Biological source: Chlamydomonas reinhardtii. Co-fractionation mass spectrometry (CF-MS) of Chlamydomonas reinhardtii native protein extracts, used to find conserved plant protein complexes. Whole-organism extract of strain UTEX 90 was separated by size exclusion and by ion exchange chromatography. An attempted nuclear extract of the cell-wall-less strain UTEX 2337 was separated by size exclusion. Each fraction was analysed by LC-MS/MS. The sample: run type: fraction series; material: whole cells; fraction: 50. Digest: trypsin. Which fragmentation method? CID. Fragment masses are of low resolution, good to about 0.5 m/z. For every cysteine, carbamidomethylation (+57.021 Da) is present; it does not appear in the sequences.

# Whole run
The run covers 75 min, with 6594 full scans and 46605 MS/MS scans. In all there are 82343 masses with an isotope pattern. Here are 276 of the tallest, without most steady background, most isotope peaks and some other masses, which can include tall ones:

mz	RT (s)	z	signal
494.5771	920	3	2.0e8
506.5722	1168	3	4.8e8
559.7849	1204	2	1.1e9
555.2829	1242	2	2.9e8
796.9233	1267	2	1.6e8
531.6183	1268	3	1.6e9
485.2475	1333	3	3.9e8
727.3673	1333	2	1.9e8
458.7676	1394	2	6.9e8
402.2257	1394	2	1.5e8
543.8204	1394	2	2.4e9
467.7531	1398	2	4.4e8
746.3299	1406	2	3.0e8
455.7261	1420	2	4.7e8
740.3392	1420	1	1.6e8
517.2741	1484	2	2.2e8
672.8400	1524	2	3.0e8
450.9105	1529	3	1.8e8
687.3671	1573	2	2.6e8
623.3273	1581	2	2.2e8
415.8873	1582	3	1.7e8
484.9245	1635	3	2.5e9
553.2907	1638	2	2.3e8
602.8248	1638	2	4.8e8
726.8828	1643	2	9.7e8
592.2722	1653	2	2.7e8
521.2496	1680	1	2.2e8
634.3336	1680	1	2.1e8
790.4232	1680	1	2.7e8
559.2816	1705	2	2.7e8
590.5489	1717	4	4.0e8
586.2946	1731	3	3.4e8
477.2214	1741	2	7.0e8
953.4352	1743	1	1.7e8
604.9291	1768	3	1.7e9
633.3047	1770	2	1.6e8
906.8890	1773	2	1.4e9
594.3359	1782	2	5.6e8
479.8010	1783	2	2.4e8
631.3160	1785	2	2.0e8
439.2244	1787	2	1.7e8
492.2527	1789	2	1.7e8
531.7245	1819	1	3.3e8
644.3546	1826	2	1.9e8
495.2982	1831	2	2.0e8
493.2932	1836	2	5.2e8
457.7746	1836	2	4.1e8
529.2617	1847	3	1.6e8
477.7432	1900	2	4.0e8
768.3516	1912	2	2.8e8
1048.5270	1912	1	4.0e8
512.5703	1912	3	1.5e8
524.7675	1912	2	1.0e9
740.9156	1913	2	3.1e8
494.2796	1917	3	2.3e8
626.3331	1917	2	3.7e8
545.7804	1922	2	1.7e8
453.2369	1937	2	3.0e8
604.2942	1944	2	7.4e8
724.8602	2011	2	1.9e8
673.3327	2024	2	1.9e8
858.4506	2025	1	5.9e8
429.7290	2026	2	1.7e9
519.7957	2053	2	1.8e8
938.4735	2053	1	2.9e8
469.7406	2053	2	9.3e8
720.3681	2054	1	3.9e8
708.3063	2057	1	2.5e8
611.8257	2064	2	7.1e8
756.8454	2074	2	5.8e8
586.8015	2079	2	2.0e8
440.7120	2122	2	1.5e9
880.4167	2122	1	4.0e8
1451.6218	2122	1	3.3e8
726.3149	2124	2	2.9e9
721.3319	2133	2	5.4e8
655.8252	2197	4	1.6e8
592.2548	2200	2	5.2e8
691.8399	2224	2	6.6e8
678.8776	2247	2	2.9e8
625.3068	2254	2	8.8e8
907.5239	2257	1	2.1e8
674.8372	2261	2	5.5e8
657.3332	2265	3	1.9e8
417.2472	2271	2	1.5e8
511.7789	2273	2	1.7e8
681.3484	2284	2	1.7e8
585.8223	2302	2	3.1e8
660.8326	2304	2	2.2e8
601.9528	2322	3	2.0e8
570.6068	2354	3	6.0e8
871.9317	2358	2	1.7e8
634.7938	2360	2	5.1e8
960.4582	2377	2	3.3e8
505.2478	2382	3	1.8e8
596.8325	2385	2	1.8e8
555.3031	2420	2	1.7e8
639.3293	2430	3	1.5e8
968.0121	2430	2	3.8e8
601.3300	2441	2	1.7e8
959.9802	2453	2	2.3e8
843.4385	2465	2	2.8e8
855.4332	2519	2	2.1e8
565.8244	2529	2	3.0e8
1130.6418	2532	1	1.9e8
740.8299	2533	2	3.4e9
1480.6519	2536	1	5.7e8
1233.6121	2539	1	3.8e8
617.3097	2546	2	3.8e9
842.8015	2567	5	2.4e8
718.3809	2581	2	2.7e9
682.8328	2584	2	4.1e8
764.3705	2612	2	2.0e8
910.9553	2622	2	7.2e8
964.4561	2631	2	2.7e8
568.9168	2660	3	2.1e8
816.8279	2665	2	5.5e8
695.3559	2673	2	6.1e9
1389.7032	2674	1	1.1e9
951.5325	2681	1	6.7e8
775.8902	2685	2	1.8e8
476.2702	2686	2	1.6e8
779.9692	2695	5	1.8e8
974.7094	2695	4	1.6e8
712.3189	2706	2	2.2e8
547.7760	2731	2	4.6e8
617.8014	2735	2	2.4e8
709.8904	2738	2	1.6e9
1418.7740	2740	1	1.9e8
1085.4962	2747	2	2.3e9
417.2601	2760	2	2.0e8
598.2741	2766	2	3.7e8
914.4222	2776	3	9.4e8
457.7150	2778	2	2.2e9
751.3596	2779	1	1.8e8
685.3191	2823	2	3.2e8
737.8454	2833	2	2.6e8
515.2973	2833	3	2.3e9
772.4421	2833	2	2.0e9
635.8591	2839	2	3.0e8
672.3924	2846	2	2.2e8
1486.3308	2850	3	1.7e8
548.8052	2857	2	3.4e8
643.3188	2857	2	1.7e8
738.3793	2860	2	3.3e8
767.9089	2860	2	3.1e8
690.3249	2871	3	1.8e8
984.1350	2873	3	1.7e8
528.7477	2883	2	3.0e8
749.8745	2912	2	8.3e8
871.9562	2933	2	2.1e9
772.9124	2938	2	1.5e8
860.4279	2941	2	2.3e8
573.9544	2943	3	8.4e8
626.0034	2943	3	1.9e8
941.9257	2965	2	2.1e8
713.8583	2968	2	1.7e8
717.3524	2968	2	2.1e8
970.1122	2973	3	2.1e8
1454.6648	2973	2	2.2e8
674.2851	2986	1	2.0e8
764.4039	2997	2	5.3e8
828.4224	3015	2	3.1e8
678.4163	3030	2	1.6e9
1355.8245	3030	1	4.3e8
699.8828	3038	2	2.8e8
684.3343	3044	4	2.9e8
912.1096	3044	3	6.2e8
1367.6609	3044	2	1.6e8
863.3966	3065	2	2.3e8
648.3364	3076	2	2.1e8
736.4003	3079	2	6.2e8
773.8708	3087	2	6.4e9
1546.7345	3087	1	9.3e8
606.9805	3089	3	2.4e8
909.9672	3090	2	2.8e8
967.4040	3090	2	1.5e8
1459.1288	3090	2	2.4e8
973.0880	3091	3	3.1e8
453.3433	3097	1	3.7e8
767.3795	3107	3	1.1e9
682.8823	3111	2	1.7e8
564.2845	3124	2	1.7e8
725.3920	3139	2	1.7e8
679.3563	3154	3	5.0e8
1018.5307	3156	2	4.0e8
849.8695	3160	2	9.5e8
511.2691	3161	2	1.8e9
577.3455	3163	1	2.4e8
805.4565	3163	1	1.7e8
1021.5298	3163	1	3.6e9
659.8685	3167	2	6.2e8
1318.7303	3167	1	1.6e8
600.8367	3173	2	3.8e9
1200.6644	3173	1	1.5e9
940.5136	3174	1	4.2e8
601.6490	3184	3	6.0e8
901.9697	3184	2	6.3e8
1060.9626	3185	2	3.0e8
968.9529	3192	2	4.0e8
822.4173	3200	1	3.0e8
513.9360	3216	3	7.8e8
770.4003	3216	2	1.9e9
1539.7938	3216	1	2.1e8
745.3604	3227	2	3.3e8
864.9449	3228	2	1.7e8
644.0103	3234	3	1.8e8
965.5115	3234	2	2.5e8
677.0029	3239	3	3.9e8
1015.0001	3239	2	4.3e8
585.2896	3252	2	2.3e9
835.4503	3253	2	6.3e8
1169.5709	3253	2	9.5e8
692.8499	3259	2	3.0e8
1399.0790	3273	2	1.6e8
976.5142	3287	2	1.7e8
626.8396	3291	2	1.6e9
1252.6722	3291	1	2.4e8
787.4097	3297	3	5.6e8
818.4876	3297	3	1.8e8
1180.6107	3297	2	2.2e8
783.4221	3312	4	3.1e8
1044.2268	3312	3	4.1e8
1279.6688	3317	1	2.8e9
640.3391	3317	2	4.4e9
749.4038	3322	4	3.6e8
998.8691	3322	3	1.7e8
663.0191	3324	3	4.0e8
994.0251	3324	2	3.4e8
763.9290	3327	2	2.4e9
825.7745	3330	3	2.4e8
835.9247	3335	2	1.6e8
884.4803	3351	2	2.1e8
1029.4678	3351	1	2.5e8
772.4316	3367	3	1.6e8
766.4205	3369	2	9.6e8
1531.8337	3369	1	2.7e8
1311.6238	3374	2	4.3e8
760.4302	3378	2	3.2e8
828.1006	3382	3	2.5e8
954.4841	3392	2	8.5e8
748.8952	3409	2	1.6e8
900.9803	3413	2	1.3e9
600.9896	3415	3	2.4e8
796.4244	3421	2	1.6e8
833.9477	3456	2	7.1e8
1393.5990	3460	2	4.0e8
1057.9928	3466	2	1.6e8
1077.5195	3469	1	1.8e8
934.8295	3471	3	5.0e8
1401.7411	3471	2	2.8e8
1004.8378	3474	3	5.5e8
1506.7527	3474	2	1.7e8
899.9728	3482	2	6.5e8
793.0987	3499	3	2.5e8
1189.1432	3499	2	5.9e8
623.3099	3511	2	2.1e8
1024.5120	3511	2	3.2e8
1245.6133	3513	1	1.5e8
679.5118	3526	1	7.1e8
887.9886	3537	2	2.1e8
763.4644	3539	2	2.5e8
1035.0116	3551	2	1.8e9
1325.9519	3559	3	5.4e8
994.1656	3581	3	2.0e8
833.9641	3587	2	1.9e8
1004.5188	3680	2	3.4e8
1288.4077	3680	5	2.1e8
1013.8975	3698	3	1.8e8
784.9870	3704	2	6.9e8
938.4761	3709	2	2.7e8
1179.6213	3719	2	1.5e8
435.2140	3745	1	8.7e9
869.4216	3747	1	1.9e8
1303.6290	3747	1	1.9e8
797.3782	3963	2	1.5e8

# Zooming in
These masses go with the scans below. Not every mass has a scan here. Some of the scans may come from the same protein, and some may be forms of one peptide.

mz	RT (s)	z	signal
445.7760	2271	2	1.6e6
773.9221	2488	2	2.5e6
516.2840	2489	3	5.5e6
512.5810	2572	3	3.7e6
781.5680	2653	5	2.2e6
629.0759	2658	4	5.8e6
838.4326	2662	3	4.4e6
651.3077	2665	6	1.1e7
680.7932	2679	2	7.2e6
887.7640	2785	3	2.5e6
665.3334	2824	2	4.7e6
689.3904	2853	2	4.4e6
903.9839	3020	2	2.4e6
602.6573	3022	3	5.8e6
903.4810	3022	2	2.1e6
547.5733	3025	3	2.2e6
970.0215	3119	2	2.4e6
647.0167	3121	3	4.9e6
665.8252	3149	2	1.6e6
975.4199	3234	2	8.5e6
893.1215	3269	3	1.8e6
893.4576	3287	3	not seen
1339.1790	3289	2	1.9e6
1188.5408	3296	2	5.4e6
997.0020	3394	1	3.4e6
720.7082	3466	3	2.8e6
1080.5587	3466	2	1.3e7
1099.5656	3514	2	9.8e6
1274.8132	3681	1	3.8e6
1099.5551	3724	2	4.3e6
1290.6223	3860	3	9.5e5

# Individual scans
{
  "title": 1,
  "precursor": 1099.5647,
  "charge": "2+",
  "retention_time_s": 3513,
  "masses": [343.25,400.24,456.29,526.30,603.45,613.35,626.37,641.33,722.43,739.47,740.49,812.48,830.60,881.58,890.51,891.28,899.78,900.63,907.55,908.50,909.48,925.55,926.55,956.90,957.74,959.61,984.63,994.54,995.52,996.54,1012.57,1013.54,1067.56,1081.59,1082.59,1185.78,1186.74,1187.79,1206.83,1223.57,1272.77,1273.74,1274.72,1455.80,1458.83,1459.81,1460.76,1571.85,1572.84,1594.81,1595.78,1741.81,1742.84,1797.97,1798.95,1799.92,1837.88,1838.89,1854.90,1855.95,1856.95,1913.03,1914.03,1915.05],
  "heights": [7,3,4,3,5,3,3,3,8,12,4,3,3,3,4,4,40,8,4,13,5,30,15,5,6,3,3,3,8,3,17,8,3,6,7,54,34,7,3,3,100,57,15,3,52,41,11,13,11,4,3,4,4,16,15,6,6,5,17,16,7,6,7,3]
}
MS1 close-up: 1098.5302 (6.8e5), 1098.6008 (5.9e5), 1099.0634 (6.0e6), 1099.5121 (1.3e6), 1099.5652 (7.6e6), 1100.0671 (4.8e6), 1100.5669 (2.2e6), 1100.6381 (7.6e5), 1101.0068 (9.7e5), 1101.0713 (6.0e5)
Ions assigned:
* 343.25 = y3
* 400.24 = b4
* 456.29 = y4
* 603.45 = y5
* 626.37 = b6
* 722.43 = b7-NH3
* 739.47 = b7
* 740.49 = b7 iso1
* 812.48 = y7-H2O
* 830.60 = y7
* 890.51 = y15-H2O^2
* 899.78 = y15^2
* 907.55 = b8-H2O
* 908.50 = b8-NH3
* 909.48 = b8-NH3 iso1
* 925.55 = b8
* 926.55 = b8 iso1
* 959.61 = y8
* 984.63 = a9
* 994.54 = b9-H2O
* 995.52 = b9-NH3
* 996.54 = b9-NH3 iso1
* 1012.57 = b9
* 1013.54 = b9 iso1
* 1081.59 = a10
* 1185.78 = y10
* 1186.74 = y10 iso1
* 1272.77 = y11
* 1273.74 = y11 iso1
* 1458.83 = y12
* 1459.81 = y12 iso1
* 1571.85 = y13
* 1572.84 = y13 iso1
* 1594.81 = b14
* 1595.78 = b14 iso1
* 1741.81 = b15
* 1742.84 = b15 iso1
* 1797.97 = y15
* 1798.95 = y15 iso1
* 1837.88 = b16-NH3
* 1838.89 = b16-NH3 iso1
* 1854.90 = b16
* 1855.95 = b16 iso1
* 1913.03 = y16
* 1914.03 = y16 iso1
Candidate sequences: {"NGIDPELWSPEENIFLPVK as its M+1 isotope": "99%"}
Source protein: starch synthase (CHLRE_06g282000v5, A0A2K3DPQ2)

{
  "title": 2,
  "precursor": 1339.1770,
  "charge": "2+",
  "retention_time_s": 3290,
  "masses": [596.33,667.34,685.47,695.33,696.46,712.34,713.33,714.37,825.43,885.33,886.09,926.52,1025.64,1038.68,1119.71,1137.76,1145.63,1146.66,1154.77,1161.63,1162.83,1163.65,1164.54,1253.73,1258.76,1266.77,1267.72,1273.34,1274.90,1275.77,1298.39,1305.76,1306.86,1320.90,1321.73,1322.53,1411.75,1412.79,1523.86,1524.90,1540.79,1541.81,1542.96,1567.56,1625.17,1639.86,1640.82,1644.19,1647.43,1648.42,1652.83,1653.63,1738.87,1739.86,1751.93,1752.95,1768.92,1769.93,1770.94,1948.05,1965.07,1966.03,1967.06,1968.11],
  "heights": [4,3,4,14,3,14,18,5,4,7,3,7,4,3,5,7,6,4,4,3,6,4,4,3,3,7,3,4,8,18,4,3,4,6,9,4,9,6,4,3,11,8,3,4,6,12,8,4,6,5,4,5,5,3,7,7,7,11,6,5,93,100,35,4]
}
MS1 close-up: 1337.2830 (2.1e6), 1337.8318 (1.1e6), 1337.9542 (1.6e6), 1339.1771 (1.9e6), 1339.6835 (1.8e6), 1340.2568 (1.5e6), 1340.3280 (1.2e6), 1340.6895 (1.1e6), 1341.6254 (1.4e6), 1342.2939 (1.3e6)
Ions assigned:
* 596.33 = b5-H2O
* 685.47 = a6
* 695.33 = y5-NH3
* 712.34 = y5
* 713.33 = b6
* 714.37 = b6 iso1
* 825.43 = y6
* 926.52 = y7
* 1025.64 = y8
* 1038.68 = b9
* 1119.71 = b10-H2O
* 1154.77 = y9
* 1266.77 = b11
* 1267.72 = b11 iso1
* 1411.75 = y12
* 1412.79 = y12 iso1
* 1523.86 = b14
* 1524.90 = b14 iso1
* 1540.79 = y13
* 1541.81 = y13 iso1
* 1639.86 = y14
* 1640.82 = y14 iso1
* 1652.83 = b15
* 1653.63 = b15 iso1
* 1738.87 = y15
* 1739.86 = y15 iso1
* 1751.93 = b16
* 1752.95 = b16 iso1
* 1965.07 = y17
Candidate sequences: {"HVLYTVPEVVEAGEEVTIYYNPR": "99%"}
Source protein: starch synthase (CHLRE_06g282000v5, A0A2K3DPQ2)

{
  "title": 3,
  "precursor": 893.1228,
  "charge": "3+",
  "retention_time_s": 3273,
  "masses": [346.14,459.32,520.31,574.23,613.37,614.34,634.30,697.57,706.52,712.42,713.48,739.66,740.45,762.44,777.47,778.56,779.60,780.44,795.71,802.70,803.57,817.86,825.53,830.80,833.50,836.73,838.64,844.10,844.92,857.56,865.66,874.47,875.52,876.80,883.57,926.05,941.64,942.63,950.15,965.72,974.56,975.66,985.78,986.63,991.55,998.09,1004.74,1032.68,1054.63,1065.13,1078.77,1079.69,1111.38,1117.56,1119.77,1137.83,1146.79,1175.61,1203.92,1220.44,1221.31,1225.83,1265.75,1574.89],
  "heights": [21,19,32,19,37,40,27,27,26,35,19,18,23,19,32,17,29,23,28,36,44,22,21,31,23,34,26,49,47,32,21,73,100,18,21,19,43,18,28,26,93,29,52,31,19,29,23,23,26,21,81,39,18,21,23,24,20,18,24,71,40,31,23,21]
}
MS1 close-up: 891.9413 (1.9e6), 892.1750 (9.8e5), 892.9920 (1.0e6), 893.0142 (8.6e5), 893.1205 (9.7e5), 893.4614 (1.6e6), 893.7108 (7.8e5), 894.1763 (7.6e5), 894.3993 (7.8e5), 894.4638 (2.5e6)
Ions assigned:
* 614.34 = b5
* 634.30 = b11^2
* 697.57 = y12-H2O^2 or b13^2
* 706.52 = y12^2
* 712.42 = y5
* 817.86 = b15-H2O^2
* 825.53 = y6
* 876.80 = b16^2
* 1032.68 = y18^2
* 1065.13 = b19^2
* 1137.83 = b20-H2O^2 or b10
* 1146.79 = b20^2
* 1203.92 = b21^2
Candidate sequences: {"HVLYTVPEVVEAGEEVTIYYNPR": "99%"}
Source protein: starch synthase (CHLRE_06g282000v5, A0A2K3DPQ2)

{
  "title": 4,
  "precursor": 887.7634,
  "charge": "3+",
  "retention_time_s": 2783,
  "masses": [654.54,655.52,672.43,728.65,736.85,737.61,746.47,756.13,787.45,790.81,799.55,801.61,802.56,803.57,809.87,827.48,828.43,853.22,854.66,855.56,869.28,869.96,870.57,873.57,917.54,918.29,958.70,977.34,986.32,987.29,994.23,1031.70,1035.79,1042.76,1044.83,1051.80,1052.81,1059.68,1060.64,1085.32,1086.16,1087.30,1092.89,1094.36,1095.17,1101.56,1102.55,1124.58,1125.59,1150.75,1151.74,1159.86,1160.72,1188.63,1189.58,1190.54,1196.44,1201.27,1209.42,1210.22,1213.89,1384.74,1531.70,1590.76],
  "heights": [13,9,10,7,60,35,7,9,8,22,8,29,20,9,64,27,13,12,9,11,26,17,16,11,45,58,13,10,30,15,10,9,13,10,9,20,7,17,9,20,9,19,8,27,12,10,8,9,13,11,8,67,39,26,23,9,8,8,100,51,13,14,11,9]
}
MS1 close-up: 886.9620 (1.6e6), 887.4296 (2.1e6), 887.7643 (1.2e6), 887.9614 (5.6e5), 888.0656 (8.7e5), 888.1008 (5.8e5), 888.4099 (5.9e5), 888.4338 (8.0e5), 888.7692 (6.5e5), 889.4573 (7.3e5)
Ions assigned:
* 756.13 = y14^2
* 801.61 = b16^2
* 809.87 = y23^3
* 827.48 = b8
* 828.43 = b8 iso1
* 855.56 = y8-H2O
* 869.28 = y16^2
* 873.57 = y8
* 917.54 = y17^2
* 958.70 = b18^2
* 986.32 = y18^2
* 994.23 = b19^2
* 1044.83 = b20^2
* 1051.80 = y19^2
* 1059.68 = y9
* 1060.64 = y9 iso1
* 1087.30 = y20^2
* 1094.36 = b21^2
* 1150.75 = b22-H2O^2 or b11
* 1159.86 = b22^2
* 1196.44 = y10
* 1209.42 = b23^2
* 1213.89 = y23^2
Candidate sequences: {"SFGPVAMHPPEAGGEHWQATVMVPK as its M+1 isotope": "98%"}
Source protein: starch synthase (CHLRE_06g282000v5, A0A2K3DPQ2)

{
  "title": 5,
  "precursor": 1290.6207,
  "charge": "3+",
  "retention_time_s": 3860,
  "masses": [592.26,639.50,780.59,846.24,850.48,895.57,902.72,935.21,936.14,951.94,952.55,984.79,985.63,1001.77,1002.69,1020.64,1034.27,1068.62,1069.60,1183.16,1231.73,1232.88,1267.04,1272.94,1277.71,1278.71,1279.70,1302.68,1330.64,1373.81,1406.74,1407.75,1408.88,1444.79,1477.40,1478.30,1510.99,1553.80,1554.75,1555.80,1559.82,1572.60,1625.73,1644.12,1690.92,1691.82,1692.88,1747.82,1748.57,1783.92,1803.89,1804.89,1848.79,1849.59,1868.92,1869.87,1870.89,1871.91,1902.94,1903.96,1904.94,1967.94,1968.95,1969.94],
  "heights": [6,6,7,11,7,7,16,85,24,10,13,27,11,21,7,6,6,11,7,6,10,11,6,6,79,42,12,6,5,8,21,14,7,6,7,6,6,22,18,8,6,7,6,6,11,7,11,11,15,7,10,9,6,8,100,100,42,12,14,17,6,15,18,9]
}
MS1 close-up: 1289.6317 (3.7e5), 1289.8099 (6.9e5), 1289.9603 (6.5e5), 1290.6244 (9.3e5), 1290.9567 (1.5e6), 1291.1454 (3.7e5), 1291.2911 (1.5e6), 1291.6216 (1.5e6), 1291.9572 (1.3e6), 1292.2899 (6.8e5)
Ions assigned:
* 639.50 = y11^2
* 780.59 = b14^2
* 846.24 = b15^2
* 850.48 = y7
* 902.72 = b16^2
* 935.21 = y16^2
* 951.94 = b17^2
* 984.79 = y17^2
* 1001.77 = b18^2
* 1020.64 = y9
* 1034.27 = y18^2
* 1068.62 = b9
* 1069.60 = b9 iso1
* 1231.73 = b10
* 1232.88 = b22^2
* 1277.71 = y11
* 1278.71 = y11 iso1
* 1302.68 = b11
* 1373.81 = b12
* 1406.74 = y12
* 1407.75 = y12 iso1
* 1444.79 = b13
* 1510.99 = b27^2
* 1553.80 = y13
* 1554.75 = y13 iso1
* 1559.82 = b14
* 1690.92 = b15 or b30^2
* 1747.82 = b31^2
* 1803.89 = b16
* 1804.89 = b16 iso1
* 1868.92 = y16
* 1869.87 = y16 iso1
* 1902.94 = b17
* 1903.96 = b17 iso1
* 1967.94 = y17
* 1968.95 = y17 iso1
Candidate sequences: {"YDEPLSHLIYAAADMIVVPSMFEPCGLTQMIAMR": "99%"}
Source protein: starch synthase (CHLRE_06g282000v5, A0A2K3DPQ2)

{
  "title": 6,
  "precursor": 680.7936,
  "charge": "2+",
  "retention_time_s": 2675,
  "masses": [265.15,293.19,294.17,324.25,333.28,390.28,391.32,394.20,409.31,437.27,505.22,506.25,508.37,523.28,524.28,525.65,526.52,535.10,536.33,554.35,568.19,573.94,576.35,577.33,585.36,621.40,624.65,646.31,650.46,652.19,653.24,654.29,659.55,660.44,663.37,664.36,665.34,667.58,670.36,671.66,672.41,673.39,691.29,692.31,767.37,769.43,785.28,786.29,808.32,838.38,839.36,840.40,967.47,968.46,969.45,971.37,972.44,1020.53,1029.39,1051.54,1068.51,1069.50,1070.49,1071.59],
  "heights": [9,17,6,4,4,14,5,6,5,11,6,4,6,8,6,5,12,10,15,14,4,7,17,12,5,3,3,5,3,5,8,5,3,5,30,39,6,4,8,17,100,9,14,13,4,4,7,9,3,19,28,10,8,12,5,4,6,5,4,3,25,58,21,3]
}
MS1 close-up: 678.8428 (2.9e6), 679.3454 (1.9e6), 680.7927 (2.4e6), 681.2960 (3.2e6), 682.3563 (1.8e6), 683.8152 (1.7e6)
Ions assigned:
* 265.15 = a2
* 293.19 = b2
* 333.28 = y3
* 390.28 = y4
* 394.20 = b3
* 505.22 = b4-H2O
* 523.28 = b4
* 535.10 = y9^2
* 576.35 = y5
* 670.36 = b5
* 671.66 = parent-H2O^2
* 691.29 = y6
* 767.37 = b6-H2O
* 785.28 = b6
* 838.38 = y7
* 967.47 = y8
* 971.37 = b7
* 1051.54 = y9-NH3
* 1068.51 = y9
Candidate sequences: {"YETEFDWGGTR": "99%"}
Source protein: starch synthase (CHLRE_06g282000v5, A0A2K3DPQ2)

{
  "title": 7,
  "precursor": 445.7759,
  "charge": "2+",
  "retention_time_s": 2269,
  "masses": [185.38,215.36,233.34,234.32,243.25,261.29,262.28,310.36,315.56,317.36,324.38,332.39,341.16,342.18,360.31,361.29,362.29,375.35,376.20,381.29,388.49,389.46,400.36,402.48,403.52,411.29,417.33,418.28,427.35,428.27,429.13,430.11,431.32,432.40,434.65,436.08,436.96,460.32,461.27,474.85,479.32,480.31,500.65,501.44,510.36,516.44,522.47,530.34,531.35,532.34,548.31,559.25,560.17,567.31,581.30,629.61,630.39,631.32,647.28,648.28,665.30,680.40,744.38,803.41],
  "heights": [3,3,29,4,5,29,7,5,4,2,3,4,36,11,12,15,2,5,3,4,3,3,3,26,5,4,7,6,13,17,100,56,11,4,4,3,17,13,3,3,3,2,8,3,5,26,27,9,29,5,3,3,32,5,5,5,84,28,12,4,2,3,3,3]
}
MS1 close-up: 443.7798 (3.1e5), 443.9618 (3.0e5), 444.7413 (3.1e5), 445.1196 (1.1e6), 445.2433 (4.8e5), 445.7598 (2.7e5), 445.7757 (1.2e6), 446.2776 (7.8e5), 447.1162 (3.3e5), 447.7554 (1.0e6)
Ions assigned:
* 233.34 = a2
* 243.25 = b2-H2O
* 261.29 = b2
* 360.31 = b3
* 361.29 = y3
* 362.29 = y3 iso1
* 431.32 = b4
* 432.40 = b4 iso1
* 436.96 = parent-H2O^2
* 460.32 = y4
* 461.27 = y4 iso1
* 530.34 = b5
* 531.35 = y5
* 532.34 = y5 iso1
* 630.39 = y6
* 631.32 = y6 iso1
Candidate sequences: {"FIVAVVSR": "99%"}
Source protein: starch synthase (CHLRE_06g282000v5, A0A2K3DPQ2)

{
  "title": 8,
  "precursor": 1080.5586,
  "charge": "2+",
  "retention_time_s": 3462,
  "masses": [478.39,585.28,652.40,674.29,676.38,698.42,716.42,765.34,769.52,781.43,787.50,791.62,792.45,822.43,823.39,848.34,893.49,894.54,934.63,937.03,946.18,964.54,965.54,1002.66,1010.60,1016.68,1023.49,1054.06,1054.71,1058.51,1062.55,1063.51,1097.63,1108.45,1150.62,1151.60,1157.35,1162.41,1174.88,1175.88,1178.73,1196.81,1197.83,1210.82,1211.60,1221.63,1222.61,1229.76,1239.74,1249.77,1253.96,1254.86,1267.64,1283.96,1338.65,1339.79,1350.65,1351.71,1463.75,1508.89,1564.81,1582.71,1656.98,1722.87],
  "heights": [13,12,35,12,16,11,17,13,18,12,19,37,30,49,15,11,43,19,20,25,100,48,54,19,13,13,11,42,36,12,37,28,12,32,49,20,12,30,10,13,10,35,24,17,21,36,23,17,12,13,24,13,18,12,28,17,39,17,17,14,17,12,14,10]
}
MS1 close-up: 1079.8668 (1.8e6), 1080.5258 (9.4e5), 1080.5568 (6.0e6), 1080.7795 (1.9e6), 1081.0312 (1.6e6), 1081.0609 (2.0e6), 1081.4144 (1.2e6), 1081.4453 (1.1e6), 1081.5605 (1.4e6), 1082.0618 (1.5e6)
Ions assigned:
* 652.40 = y5
* 765.34 = y6
* 822.43 = y7
* 823.39 = y7 iso1
* 893.49 = y8
* 894.54 = y8 iso1
* 946.18 = y18^2
* 964.54 = y9
* 1002.66 = y19^2
* 1010.60 = b11
* 1150.62 = y10
* 1151.60 = y10 iso1
* 1178.73 = b12-H2O
* 1196.81 = b12
* 1197.83 = b12 iso1
* 1221.63 = y11
* 1222.61 = y11 iso1
* 1239.74 = a13
* 1249.77 = b13-H2O
* 1267.64 = b13
* 1338.65 = b14
* 1339.79 = b14 iso1
* 1350.65 = y12
* 1351.71 = y12 iso1
* 1463.75 = y13
* 1508.89 = b16
* 1564.81 = y14
* 1722.87 = y16
Candidate sequences: {"VGLPAGTTLEAWAAGLGEQYR": "99%"}
Source protein: starch synthase (CHLRE_06g282000v5, A0A2K3DPQ2)

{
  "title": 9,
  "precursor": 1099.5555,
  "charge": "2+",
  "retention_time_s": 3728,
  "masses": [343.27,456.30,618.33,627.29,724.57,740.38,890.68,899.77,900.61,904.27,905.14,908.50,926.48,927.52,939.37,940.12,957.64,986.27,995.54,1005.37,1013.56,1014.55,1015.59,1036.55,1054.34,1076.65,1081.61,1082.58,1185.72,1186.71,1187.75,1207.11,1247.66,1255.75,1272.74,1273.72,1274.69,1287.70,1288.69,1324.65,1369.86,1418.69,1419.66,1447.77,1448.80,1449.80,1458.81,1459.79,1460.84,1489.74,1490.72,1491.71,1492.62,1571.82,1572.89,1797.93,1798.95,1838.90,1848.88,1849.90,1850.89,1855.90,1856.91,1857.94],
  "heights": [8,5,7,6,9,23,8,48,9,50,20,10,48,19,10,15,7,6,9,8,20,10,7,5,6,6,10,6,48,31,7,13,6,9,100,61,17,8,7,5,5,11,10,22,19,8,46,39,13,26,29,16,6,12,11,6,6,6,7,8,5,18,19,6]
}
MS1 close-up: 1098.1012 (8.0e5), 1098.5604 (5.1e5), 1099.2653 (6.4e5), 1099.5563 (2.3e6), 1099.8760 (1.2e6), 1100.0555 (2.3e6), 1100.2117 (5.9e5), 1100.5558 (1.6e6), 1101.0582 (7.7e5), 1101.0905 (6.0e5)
Ions assigned:
* 343.27 = y3
* 456.30 = y4
* 627.29 = b6
* 740.38 = b7
* 890.68 = y15-H2O^2
* 899.77 = y15^2
* 908.50 = b8-H2O
* 926.48 = b8
* 927.52 = b8 iso1
* 995.54 = b9-H2O
* 1013.56 = b9 or y17^2
* 1185.72 = y10
* 1186.71 = y10 iso1
* 1255.75 = y11-NH3
* 1272.74 = y11
* 1273.72 = y11 iso1
* 1458.81 = y12
* 1459.79 = y12 iso1
* 1571.82 = y13
* 1572.89 = y13 iso1
* 1797.93 = y15
* 1798.95 = y15 iso1
* 1838.90 = b16-NH3
* 1855.90 = b16
* 1856.91 = b16 iso1
Candidate sequences: {"N(deam)GIDPELWSPEENIFLPVK": "60%"}
Source protein: starch synthase (CHLRE_06g282000v5, A0A2K3DPQ2), if the peptide is right

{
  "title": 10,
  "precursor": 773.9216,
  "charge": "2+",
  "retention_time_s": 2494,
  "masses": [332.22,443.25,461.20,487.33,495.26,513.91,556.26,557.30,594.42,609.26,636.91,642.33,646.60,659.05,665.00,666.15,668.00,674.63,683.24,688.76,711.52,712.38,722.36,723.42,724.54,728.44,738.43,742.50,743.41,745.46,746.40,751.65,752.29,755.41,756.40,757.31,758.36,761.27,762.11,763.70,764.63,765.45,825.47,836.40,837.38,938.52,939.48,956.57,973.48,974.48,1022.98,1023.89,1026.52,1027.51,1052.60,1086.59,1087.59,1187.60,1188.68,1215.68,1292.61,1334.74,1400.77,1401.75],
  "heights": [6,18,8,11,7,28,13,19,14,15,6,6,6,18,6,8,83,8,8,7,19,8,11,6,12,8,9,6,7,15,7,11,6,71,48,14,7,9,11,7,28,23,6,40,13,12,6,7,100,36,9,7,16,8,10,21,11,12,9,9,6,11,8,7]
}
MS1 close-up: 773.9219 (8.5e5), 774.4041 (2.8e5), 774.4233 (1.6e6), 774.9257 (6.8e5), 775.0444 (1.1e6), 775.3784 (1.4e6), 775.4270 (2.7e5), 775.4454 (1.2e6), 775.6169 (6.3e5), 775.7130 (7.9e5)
Ions assigned:
* 443.25 = b4-H2O
* 461.20 = b4
* 487.33 = y8^2
* 495.26 = y4
* 556.26 = b5-H2O
* 557.30 = b5-NH3
* 594.42 = y10^2
* 609.26 = y5
* 636.91 = b11^2
* 668.00 = y11^2
* 711.52 = b6
* 712.38 = b6 iso1
* 722.36 = y6
* 723.42 = y6 iso1
* 724.54 = y12^2
* 825.47 = b7
* 836.40 = y7
* 837.38 = y7 iso1
* 938.52 = b8
* 939.48 = b8 iso1
* 956.57 = y8-NH3
* 973.48 = y8
* 974.48 = y8 iso1
* 1052.60 = b9
* 1086.59 = y9
* 1087.59 = y9 iso1
* 1187.60 = y10
* 1188.68 = y10 iso1
* 1215.68 = b10
* 1334.74 = y11
* 1400.77 = b12
* 1401.75 = b12 iso1
Candidate sequences: {"VIFTIHNLNYGQK": "99%"}
Source protein: starch synthase (CHLRE_06g282000v5, A0A2K3DPQ2)

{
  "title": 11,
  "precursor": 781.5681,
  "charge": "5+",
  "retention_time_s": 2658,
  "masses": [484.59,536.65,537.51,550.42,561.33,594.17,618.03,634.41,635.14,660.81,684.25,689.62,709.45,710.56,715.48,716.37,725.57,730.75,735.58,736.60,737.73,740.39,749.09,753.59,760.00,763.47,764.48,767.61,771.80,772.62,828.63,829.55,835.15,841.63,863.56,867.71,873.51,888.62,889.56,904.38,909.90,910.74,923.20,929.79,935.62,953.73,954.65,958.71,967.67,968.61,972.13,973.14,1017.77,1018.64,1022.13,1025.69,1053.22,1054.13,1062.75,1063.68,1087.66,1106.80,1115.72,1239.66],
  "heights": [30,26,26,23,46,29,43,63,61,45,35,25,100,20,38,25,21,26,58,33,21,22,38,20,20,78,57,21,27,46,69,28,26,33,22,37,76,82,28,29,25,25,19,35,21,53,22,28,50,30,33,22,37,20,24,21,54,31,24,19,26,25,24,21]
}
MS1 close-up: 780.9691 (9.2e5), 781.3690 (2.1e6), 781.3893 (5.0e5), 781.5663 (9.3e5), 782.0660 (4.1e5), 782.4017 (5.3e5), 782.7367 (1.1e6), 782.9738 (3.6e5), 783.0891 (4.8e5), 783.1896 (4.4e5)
Ions assigned:
* 537.51 = y4
* 735.58 = y18^3 or y12^2
* 828.63 = y13^2
* 867.71 = y22^3
* 909.90 = y14^2
* 929.79 = y23^3
* 967.67 = y8
* 968.61 = y8 iso1
* 1017.77 = y16^2
* 1053.22 = y17^2
* 1087.66 = y9-NH3
Candidate sequences: {"QPDILHCHDWSTAHVAQSYWSDYHPYGLHKPR as its M+2 isotope": "90%"}
Source protein: starch synthase (CHLRE_06g282000v5, A0A2K3DPQ2)

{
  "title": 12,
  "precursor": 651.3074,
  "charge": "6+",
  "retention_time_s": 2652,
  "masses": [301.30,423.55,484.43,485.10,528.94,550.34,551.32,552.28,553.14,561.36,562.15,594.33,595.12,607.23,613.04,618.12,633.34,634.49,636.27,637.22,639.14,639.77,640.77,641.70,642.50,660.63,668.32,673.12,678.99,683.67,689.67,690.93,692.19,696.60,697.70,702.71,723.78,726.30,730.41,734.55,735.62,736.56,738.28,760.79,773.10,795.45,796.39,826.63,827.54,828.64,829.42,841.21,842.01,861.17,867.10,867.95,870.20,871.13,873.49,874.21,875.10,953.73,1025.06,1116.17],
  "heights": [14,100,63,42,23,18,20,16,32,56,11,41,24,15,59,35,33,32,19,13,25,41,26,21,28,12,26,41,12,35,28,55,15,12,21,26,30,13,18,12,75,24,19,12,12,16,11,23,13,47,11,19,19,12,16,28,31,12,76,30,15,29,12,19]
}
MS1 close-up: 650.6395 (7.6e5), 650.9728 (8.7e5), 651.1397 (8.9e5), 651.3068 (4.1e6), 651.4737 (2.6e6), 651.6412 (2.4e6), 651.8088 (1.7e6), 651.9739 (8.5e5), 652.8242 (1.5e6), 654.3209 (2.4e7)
Ions assigned:
* 484.43 = y8^2
* 678.99 = y16^3
* 735.62 = y18^3 or y12^2
* 828.64 = y13^2
* 870.20 = y7
* 871.13 = y7 iso1
Candidate sequences: {"QPDILHCHDWSTAHVAQSYWSDYHPYGLHKPR as its M+1 isotope": "90%"}
Source protein: starch synthase (CHLRE_06g282000v5, A0A2K3DPQ2)

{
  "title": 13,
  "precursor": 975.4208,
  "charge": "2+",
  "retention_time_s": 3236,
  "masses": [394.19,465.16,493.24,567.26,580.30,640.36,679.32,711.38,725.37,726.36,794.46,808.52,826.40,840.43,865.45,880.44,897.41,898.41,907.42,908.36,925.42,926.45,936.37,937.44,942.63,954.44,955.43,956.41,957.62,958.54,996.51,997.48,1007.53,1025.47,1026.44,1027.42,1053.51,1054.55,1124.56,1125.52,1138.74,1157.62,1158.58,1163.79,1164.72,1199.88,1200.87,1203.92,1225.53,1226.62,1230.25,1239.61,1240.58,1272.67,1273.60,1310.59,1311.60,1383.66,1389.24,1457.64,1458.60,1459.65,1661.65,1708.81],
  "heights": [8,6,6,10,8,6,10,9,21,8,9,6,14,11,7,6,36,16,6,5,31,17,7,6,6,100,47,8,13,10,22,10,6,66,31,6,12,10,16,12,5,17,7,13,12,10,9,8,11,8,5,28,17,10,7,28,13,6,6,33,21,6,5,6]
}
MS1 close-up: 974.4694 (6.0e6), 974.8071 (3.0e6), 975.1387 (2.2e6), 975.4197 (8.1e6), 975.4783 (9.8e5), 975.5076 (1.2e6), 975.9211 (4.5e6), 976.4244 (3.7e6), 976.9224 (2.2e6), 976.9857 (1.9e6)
Ions assigned:
* 394.19 = b3
* 465.16 = a4
* 493.24 = b4
* 567.26 = y4
* 640.36 = b5
* 711.38 = b6
* 725.37 = y6
* 726.36 = y6 iso1
* 808.52 = b7-H2O
* 826.40 = b7
* 840.43 = y7
* 880.44 = y8-NH3
* 897.41 = y8
* 898.41 = y8 iso1
* 907.42 = b8-H2O
* 925.42 = b8
* 926.45 = b8 iso1
* 936.37 = y9-H2O
* 954.44 = y9
* 955.43 = y9 iso1
* 996.51 = b9
* 997.48 = b9 iso1
* 1007.53 = y10-H2O
* 1025.47 = y10
* 1026.44 = y10 iso1
* 1053.51 = b10
* 1124.56 = y11
* 1125.52 = y11 iso1
* 1225.53 = b12
* 1226.62 = b12 iso1
* 1239.61 = y12
* 1240.58 = y12 iso1
* 1310.59 = y13
* 1311.60 = y13 iso1
* 1383.66 = b14
* 1457.64 = y14
* 1458.60 = y14 iso1
* 1661.65 = b16
Candidate sequences: {"MDFVFADVAGGDGTYDNR": "99%"}
Source protein: starch synthase (CHLRE_06g282000v5, A0A2K3DPQ2)

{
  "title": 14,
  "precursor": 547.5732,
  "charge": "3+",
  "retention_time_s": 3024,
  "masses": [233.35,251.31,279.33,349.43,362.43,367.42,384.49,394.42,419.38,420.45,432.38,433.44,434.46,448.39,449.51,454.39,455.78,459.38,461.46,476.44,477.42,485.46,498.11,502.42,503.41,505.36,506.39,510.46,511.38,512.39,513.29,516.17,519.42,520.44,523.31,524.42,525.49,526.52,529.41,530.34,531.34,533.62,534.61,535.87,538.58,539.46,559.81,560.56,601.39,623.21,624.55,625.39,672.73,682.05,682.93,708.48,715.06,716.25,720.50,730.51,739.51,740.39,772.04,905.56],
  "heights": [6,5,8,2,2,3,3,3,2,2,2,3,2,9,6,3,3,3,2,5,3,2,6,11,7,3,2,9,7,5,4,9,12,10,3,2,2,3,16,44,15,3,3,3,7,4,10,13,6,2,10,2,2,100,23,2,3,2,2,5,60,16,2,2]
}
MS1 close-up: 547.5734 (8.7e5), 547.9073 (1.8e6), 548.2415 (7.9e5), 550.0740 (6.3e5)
Ions assigned:
* 279.33 = b2
* 510.46 = y7^2
* 523.31 = b4
* 559.81 = y8^2
* 601.39 = y4
* 624.55 = y9^2
* 682.05 = y10^2
* 739.51 = y11^2
Candidate sequences: {"YDDEVRFDFFCK": "99%"}
Source protein: starch synthase (CHLRE_06g282000v5, A0A2K3DPQ2)

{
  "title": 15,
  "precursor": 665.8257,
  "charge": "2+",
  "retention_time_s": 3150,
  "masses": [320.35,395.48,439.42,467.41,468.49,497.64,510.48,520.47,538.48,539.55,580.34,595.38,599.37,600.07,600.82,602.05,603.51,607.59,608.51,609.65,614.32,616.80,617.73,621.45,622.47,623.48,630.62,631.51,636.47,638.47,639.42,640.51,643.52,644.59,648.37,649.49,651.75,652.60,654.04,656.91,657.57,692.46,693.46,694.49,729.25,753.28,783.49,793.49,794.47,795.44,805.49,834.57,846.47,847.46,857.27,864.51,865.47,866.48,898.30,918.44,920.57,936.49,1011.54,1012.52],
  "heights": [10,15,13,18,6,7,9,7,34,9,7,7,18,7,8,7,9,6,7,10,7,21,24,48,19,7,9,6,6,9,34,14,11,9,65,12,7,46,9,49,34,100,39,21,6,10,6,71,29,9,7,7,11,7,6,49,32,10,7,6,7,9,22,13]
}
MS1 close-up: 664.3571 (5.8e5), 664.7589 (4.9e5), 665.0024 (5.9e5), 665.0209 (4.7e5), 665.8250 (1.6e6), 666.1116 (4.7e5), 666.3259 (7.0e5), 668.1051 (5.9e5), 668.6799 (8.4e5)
Ions assigned:
* 320.35 = b3
* 395.48 = y3
* 439.42 = a4
* 467.41 = b4
* 468.49 = b4 iso1
* 510.48 = a5
* 520.47 = b5-H2O
* 538.48 = b5
* 539.55 = b5 iso1
* 595.38 = y5
* 608.51 = y11^2
* 621.45 = b6-H2O
* 622.47 = b6-H2O iso1
* 639.42 = b6
* 640.51 = b6 iso1
* 656.91 = parent-H2O^2
* 692.46 = y6
* 693.46 = y6 iso1
* 793.49 = y7
* 794.47 = y7 iso1
* 846.47 = y8-H2O
* 864.51 = y8
* 865.47 = y8 iso1
* 918.44 = b9-H2O
* 936.49 = b9
* 1011.54 = y9
* 1012.52 = y9 iso1
Candidate sequences: {"N(deam)GFFATPTVYGR": "90%"}
Source protein: starch synthase (CHLRE_06g282000v5, A0A2K3DPQ2)

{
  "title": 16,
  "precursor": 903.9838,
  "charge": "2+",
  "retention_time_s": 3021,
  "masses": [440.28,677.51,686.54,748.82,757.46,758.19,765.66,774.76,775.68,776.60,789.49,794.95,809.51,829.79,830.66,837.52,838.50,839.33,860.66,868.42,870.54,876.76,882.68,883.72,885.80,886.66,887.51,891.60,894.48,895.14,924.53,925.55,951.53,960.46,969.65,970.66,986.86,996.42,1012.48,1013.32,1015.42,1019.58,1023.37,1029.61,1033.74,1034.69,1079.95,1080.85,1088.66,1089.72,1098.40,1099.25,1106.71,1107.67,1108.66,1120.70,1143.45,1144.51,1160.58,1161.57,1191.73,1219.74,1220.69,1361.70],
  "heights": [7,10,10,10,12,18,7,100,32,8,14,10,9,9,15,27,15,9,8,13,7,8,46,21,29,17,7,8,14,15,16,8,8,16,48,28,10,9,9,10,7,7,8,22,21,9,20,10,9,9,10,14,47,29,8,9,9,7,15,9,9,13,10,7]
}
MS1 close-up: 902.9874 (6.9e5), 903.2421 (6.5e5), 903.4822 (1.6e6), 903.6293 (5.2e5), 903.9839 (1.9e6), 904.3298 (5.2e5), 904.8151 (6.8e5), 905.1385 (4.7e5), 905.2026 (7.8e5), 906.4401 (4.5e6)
Ions assigned:
* 440.28 = b3
* 686.54 = y6
* 809.51 = a6
* 830.66 = b14^2
* 837.52 = b6
* 838.50 = b6 iso1
* 882.68 = y8
* 883.72 = y8 iso1
* 894.48 = parent-H2O^2
* 924.53 = b7
* 925.55 = b7 iso1
* 951.53 = y9-H2O
* 969.65 = y9
* 970.66 = y9 iso1
* 1088.66 = y10-H2O
* 1089.72 = y10-NH3
* 1106.71 = y10
* 1107.67 = y10 iso1
* 1120.70 = b9
* 1219.74 = y11
* 1220.69 = y11 iso1
* 1361.70 = b11
Candidate sequences: {"YEFFLHSPVLQGQLK as its M+1 isotope": "99%"}
Source protein: starch synthase (CHLRE_06g282000v5, A0A2K3DPQ2)

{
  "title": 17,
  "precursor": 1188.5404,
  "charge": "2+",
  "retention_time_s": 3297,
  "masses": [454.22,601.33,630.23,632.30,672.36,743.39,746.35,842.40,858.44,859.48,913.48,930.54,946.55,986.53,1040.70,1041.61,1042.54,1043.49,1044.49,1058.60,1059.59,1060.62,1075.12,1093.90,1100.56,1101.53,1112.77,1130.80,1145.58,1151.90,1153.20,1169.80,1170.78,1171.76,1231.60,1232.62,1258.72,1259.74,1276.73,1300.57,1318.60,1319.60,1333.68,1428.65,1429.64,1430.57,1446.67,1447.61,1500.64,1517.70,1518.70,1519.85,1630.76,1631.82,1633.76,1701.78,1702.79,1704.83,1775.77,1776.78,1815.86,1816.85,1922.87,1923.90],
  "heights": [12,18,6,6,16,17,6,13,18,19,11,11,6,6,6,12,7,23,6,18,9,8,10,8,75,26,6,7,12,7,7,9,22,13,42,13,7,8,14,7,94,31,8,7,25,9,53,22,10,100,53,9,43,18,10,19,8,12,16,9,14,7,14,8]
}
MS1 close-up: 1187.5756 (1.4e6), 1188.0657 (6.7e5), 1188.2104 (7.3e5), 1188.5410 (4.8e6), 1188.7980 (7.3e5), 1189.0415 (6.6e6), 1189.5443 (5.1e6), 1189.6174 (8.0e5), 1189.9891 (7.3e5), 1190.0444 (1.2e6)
Ions assigned:
* 454.22 = y3
* 601.33 = y4
* 672.36 = y5
* 743.39 = y6
* 746.35 = b7
* 842.40 = b8-NH3
* 858.44 = y7
* 859.48 = b8
* 913.48 = b9-NH3
* 930.54 = b9
* 986.53 = y8
* 1040.70 = b10-H2O
* 1041.61 = b10-NH3
* 1042.54 = b10-NH3 iso1
* 1043.49 = y9
* 1044.49 = y9 iso1
* 1058.60 = b10
* 1059.59 = b10 iso1
* 1075.12 = y20^2
* 1100.56 = y10
* 1101.53 = y10 iso1
* 1145.58 = b11
* 1231.60 = y11
* 1232.62 = y11 iso1
* 1258.72 = b12-H2O
* 1259.74 = b12-NH3
* 1276.73 = b12
* 1300.57 = y12-H2O
* 1318.60 = y12
* 1319.60 = y12 iso1
* 1333.68 = b13
* 1428.65 = y13-H2O
* 1429.64 = y13-NH3
* 1430.57 = y13-NH3 iso1
* 1446.67 = y13
* 1447.61 = y13 iso1
* 1500.64 = y14-NH3 or b15-H2O
* 1517.70 = y14
* 1630.76 = y15
* 1631.82 = y15 iso1
* 1633.76 = b16
* 1701.78 = y16
* 1702.79 = y16 iso1
* 1704.83 = b17
* 1775.77 = b18
* 1776.78 = b18 iso1
* 1815.86 = y17
* 1816.85 = y17 iso1
* 1922.87 = b19
* 1923.90 = b19 iso1
Candidate sequences: {"VQADFNALAQSMGGQDAAFCFK": "99%"}
Source protein: starch synthase (CHLRE_06g282000v5, A0A2K3DPQ2)

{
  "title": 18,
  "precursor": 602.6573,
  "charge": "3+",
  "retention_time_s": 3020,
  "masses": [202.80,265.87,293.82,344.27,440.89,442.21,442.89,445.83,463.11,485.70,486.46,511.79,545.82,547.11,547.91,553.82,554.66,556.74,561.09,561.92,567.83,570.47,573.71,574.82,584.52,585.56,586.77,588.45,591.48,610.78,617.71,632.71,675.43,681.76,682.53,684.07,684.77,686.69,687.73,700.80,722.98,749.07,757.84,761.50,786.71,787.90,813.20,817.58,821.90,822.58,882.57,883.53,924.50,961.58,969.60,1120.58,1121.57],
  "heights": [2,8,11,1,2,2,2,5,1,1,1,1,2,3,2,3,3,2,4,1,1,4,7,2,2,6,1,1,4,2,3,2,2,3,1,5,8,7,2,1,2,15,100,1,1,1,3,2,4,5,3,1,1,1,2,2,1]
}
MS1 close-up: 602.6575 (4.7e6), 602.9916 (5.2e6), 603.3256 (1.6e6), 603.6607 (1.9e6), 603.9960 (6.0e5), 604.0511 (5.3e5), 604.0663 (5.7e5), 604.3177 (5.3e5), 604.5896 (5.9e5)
Ions assigned:
* 561.09 = b9^2
* 573.71 = y5
* 574.82 = y5 iso1
* 610.78 = y11^2
* 617.71 = b10^2
* 681.76 = b11^2
* 684.07 = y12^2
* 686.69 = y6
* 687.73 = y6 iso1
* 757.84 = y13^2
* 813.20 = y14-H2O^2
* 882.57 = y8
* 883.53 = y8 iso1
* 1120.58 = b9
* 1121.57 = b9 iso1
Candidate sequences: {"YEFFLHSPVLQGQLK": "99%"}
Source protein: starch synthase (CHLRE_06g282000v5, A0A2K3DPQ2)

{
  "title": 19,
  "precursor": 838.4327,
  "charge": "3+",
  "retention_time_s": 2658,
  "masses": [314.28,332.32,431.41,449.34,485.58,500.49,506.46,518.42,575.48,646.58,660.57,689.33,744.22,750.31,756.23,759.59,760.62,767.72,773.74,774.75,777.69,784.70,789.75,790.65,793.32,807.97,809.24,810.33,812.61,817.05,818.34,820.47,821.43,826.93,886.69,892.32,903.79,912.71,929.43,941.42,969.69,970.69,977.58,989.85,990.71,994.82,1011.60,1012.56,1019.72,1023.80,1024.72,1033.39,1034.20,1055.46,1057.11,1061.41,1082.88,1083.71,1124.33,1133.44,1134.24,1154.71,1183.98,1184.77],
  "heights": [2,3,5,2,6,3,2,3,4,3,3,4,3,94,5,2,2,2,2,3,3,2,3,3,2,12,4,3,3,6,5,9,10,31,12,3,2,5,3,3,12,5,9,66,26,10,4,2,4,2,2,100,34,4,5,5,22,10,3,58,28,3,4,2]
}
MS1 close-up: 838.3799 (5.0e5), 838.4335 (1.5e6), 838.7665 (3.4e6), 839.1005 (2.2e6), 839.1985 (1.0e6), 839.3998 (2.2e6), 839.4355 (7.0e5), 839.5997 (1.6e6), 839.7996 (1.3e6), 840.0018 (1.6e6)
Ions assigned:
* 821.43 = b16^2
* 969.69 = y9
* 970.69 = y9 iso1
* 989.85 = y19^2
* 1033.39 = y20^2
* 1082.88 = y21^2
* 1133.44 = y22^2
* 1154.71 = y12
Candidate sequences: {"FTTVSPTYAYEVGGAPIIAPHGHK": "99%"}
Source protein: starch synthase (CHLRE_06g282000v5, A0A2K3DPQ2)

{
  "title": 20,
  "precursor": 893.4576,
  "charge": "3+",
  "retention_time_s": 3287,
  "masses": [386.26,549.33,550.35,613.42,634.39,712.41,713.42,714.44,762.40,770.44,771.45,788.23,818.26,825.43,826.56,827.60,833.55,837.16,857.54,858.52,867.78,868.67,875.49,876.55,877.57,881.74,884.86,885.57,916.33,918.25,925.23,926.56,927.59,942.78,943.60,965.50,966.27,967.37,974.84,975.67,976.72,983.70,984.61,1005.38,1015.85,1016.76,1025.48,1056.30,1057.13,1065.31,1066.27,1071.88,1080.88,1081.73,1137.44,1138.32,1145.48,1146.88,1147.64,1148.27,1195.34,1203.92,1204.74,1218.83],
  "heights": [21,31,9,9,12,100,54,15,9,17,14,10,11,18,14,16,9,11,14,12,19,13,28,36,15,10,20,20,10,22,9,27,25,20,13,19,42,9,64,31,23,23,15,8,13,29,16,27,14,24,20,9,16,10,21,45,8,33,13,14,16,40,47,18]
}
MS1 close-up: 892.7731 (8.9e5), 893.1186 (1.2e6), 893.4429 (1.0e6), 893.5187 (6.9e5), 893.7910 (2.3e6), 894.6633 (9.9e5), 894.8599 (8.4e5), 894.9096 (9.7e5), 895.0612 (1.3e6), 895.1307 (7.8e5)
Ions assigned:
* 386.26 = y3
* 549.33 = y4
* 550.35 = y4 iso1
* 712.41 = y5
* 825.43 = y6
* 876.55 = b16^2
* 926.56 = y7
* 983.70 = b18^2
* 1025.48 = y8
* 1065.31 = b19^2
* 1146.88 = b20^2
* 1203.92 = b21^2
Candidate sequences: {"HVLYTVPEVVEAGEEVTIYYNPR as its M+1 isotope": "90%"}
Source protein: starch synthase (CHLRE_06g282000v5, A0A2K3DPQ2)

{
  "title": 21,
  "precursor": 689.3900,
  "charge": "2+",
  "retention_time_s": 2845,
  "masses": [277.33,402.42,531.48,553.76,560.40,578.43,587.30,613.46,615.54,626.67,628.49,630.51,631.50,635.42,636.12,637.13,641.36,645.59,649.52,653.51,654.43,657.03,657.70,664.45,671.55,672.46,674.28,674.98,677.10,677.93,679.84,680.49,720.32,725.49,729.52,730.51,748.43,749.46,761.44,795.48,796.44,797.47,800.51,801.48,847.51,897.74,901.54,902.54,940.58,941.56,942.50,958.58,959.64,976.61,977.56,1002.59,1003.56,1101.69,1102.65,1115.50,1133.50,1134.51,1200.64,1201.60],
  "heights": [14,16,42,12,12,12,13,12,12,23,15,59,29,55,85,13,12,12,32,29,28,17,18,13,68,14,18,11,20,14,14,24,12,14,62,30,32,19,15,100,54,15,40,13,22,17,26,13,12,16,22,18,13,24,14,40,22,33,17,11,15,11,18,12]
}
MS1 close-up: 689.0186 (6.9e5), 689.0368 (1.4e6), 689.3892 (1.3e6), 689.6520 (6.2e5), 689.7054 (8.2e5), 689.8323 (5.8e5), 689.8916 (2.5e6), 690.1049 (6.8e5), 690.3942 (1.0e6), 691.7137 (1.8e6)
Ions assigned:
* 277.33 = b2
* 402.42 = y3
* 531.48 = y4
* 560.40 = b5-H2O
* 578.43 = b5
* 630.51 = y5
* 631.50 = y5 iso1
* 649.52 = b6
* 680.49 = parent-H2O^2
* 729.52 = y6
* 730.51 = y6 iso1
* 748.43 = b7
* 749.46 = b7 iso1
* 800.51 = y7
* 801.48 = y7 iso1
* 847.51 = b8
* 901.54 = y8
* 902.54 = y8 iso1
* 958.58 = b9-H2O
* 959.64 = b9-H2O iso1
* 976.61 = b9
* 977.56 = b9 iso1
* 1002.59 = y9
* 1003.56 = y9 iso1
* 1101.69 = y10
* 1102.65 = y10 iso1
Candidate sequences: {"IYVTTAVVENLR": "99%"}
Source protein: starch synthase (CHLRE_06g282000v5, A0A2K3DPQ2)

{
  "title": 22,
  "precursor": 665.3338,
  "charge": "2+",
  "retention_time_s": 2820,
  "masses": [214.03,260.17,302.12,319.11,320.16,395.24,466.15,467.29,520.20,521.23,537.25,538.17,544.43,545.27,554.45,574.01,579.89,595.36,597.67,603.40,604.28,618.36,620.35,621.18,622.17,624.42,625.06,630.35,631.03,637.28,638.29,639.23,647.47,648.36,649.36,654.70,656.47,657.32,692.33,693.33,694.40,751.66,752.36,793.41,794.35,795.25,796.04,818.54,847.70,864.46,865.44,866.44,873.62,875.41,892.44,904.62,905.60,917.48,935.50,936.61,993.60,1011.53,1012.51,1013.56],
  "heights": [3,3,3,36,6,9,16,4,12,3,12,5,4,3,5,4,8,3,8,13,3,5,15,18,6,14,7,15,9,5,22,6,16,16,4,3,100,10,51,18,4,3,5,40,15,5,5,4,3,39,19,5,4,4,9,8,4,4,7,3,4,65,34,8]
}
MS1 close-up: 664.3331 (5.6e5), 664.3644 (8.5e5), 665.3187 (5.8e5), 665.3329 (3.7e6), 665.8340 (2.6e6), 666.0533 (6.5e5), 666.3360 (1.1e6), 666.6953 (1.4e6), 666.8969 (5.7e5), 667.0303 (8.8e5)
Relative to scan 15, the neutral mass is about 0.98 Da lighter. Shared peaks include that scan's y3, y5, y6, y7, y8 and y9.
Ions assigned:
* 214.03 = y2-H2O
* 302.12 = b3-NH3
* 319.11 = b3
* 395.24 = y3
* 466.15 = b4
* 467.29 = b4 iso1
* 520.20 = b5-NH3
* 521.23 = b5-NH3 iso1
* 537.25 = b5
* 538.17 = b5 iso1
* 579.89 = y10^2
* 595.36 = y5
* 620.35 = b6-H2O
* 621.18 = b6-NH3
* 622.17 = b6-NH3 iso1
* 638.29 = b6
* 639.23 = b6 iso1
* 656.47 = parent-H2O^2
* 692.33 = y6
* 693.33 = y6 iso1
* 793.41 = y7
* 794.35 = y7 iso1
* 864.46 = y8
* 865.44 = y8 iso1
* 917.48 = b9-H2O
* 935.50 = b9
* 936.61 = b9 iso1
* 993.60 = y9-H2O
* 1011.53 = y9
* 1012.51 = y9 iso1
Candidate sequences: {"NGFFATPTVYGR": "99%"}
Source protein: starch synthase (CHLRE_06g282000v5, A0A2K3DPQ2)

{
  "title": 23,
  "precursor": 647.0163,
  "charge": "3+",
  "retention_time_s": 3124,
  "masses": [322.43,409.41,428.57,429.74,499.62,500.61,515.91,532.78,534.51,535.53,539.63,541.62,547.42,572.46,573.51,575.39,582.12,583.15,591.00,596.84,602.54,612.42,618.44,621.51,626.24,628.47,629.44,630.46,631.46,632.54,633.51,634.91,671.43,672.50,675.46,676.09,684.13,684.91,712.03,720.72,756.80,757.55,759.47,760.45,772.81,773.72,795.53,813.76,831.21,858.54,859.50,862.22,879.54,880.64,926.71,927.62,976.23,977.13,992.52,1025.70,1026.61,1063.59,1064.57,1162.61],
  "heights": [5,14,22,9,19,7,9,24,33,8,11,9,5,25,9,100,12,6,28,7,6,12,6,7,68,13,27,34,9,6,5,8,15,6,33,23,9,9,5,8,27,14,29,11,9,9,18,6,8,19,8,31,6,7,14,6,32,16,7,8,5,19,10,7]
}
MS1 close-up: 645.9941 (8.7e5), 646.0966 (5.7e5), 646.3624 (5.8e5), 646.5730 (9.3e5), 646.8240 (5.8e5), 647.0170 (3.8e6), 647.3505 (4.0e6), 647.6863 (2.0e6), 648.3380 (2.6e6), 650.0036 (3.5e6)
Ions assigned:
* 541.62 = b10^2
* 575.39 = y16^3
* 582.12 = b11-H2O^2 or y11-NH3^2
* 612.42 = y6-H2O
* 626.24 = y12^2
* 630.46 = y6
* 631.46 = y6 iso1
* 671.43 = b6-H2O
* 672.50 = b6-H2O iso1
* 675.46 = y13^2
* 712.03 = b13-H2O^2
* 756.80 = b14^2 or y14^2
* 759.47 = y7
* 813.76 = y15^2
* 858.54 = y8
* 859.50 = y8 iso1
* 862.22 = y16^2
* 879.54 = b8-H2O
* 992.52 = b9-H2O
Candidate sequences: {"ESPLYVAHIAVEMAPIAK": "99%"}
Source protein: starch synthase (CHLRE_06g282000v5, A0A2K3DPQ2)

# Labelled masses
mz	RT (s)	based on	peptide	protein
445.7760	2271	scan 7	FIVAVVSR	starch synthase (A0A2K3DPQ2)
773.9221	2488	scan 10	VIFTIHNLNYGQK	starch synthase (A0A2K3DPQ2)
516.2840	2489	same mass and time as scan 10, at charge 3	VIFTIHNLNYGQK	starch synthase (A0A2K3DPQ2)
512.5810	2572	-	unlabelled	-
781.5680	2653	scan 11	QPDILHCHDWSTAHVAQSYWSDYHPYGLHKPR as its M+2 isotope	starch synthase (A0A2K3DPQ2)
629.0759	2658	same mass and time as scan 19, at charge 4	FTTVSPTYAYEVGGAPIIAPHGHK	starch synthase (A0A2K3DPQ2)
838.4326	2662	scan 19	FTTVSPTYAYEVGGAPIIAPHGHK	starch synthase (A0A2K3DPQ2)
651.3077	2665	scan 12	QPDILHCHDWSTAHVAQSYWSDYHPYGLHKPR as its M+1 isotope	starch synthase (A0A2K3DPQ2)
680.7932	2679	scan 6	YETEFDWGGTR	starch synthase (A0A2K3DPQ2)
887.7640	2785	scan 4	SFGPVAMHPPEAGGEHWQATVMVPK as its M+1 isotope	starch synthase (A0A2K3DPQ2)
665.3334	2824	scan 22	NGFFATPTVYGR	starch synthase (A0A2K3DPQ2)
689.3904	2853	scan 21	IYVTTAVVENLR	starch synthase (A0A2K3DPQ2)
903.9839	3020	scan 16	YEFFLHSPVLQGQLK as its M+1 isotope	starch synthase (A0A2K3DPQ2)
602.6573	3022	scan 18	YEFFLHSPVLQGQLK	starch synthase (A0A2K3DPQ2)
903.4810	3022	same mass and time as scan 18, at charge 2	YEFFLHSPVLQGQLK	starch synthase (A0A2K3DPQ2)
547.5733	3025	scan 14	YDDEVRFDFFCK	starch synthase (A0A2K3DPQ2)
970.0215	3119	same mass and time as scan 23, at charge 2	ESPLYVAHIAVEMAPIAK	starch synthase (A0A2K3DPQ2)
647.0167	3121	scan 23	ESPLYVAHIAVEMAPIAK	starch synthase (A0A2K3DPQ2)
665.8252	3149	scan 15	N(deam)GFFATPTVYGR	starch synthase (A0A2K3DPQ2)
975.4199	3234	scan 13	MDFVFADVAGGDGTYDNR	starch synthase (A0A2K3DPQ2)
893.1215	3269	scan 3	HVLYTVPEVVEAGEEVTIYYNPR	starch synthase (A0A2K3DPQ2)
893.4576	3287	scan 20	HVLYTVPEVVEAGEEVTIYYNPR as its M+1 isotope	starch synthase (A0A2K3DPQ2)
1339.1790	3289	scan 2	HVLYTVPEVVEAGEEVTIYYNPR	starch synthase (A0A2K3DPQ2)
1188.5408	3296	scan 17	VQADFNALAQSMGGQDAAFCFK	starch synthase (A0A2K3DPQ2)
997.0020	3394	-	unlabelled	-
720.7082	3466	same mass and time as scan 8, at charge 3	VGLPAGTTLEAWAAGLGEQYR	starch synthase (A0A2K3DPQ2)
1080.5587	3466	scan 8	VGLPAGTTLEAWAAGLGEQYR	starch synthase (A0A2K3DPQ2)
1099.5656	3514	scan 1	NGIDPELWSPEENIFLPVK as its M+1 isotope	starch synthase (A0A2K3DPQ2)
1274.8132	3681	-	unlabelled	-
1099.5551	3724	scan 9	N(deam)GIDPELWSPEENIFLPVK (uncertain)	starch synthase (A0A2K3DPQ2), if the peptide is right
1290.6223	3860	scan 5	YDEPLSHLIYAAADMIVVPSMFEPCGLTQMIAMR	starch synthase (A0A2K3DPQ2)

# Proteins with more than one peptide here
- Scans 1, 2, 3, 4, 5, 6, 7, 8, 10, 11, 12, 13, 14, 15, 16, 17, 18, 19, 20, 21, 22 and 23: 17 peptides of starch synthase (CHLRE_06g282000v5, A0A2K3DPQ2). These scans cover residues 622-642, 684-706, 730-754, 759-776, 792-809, 838-875, 883-906, 918-962, 974-997, 1003-1021, 1051-1058 and 1093-1148 of its 1255 residues. Scan 9 may belong here too.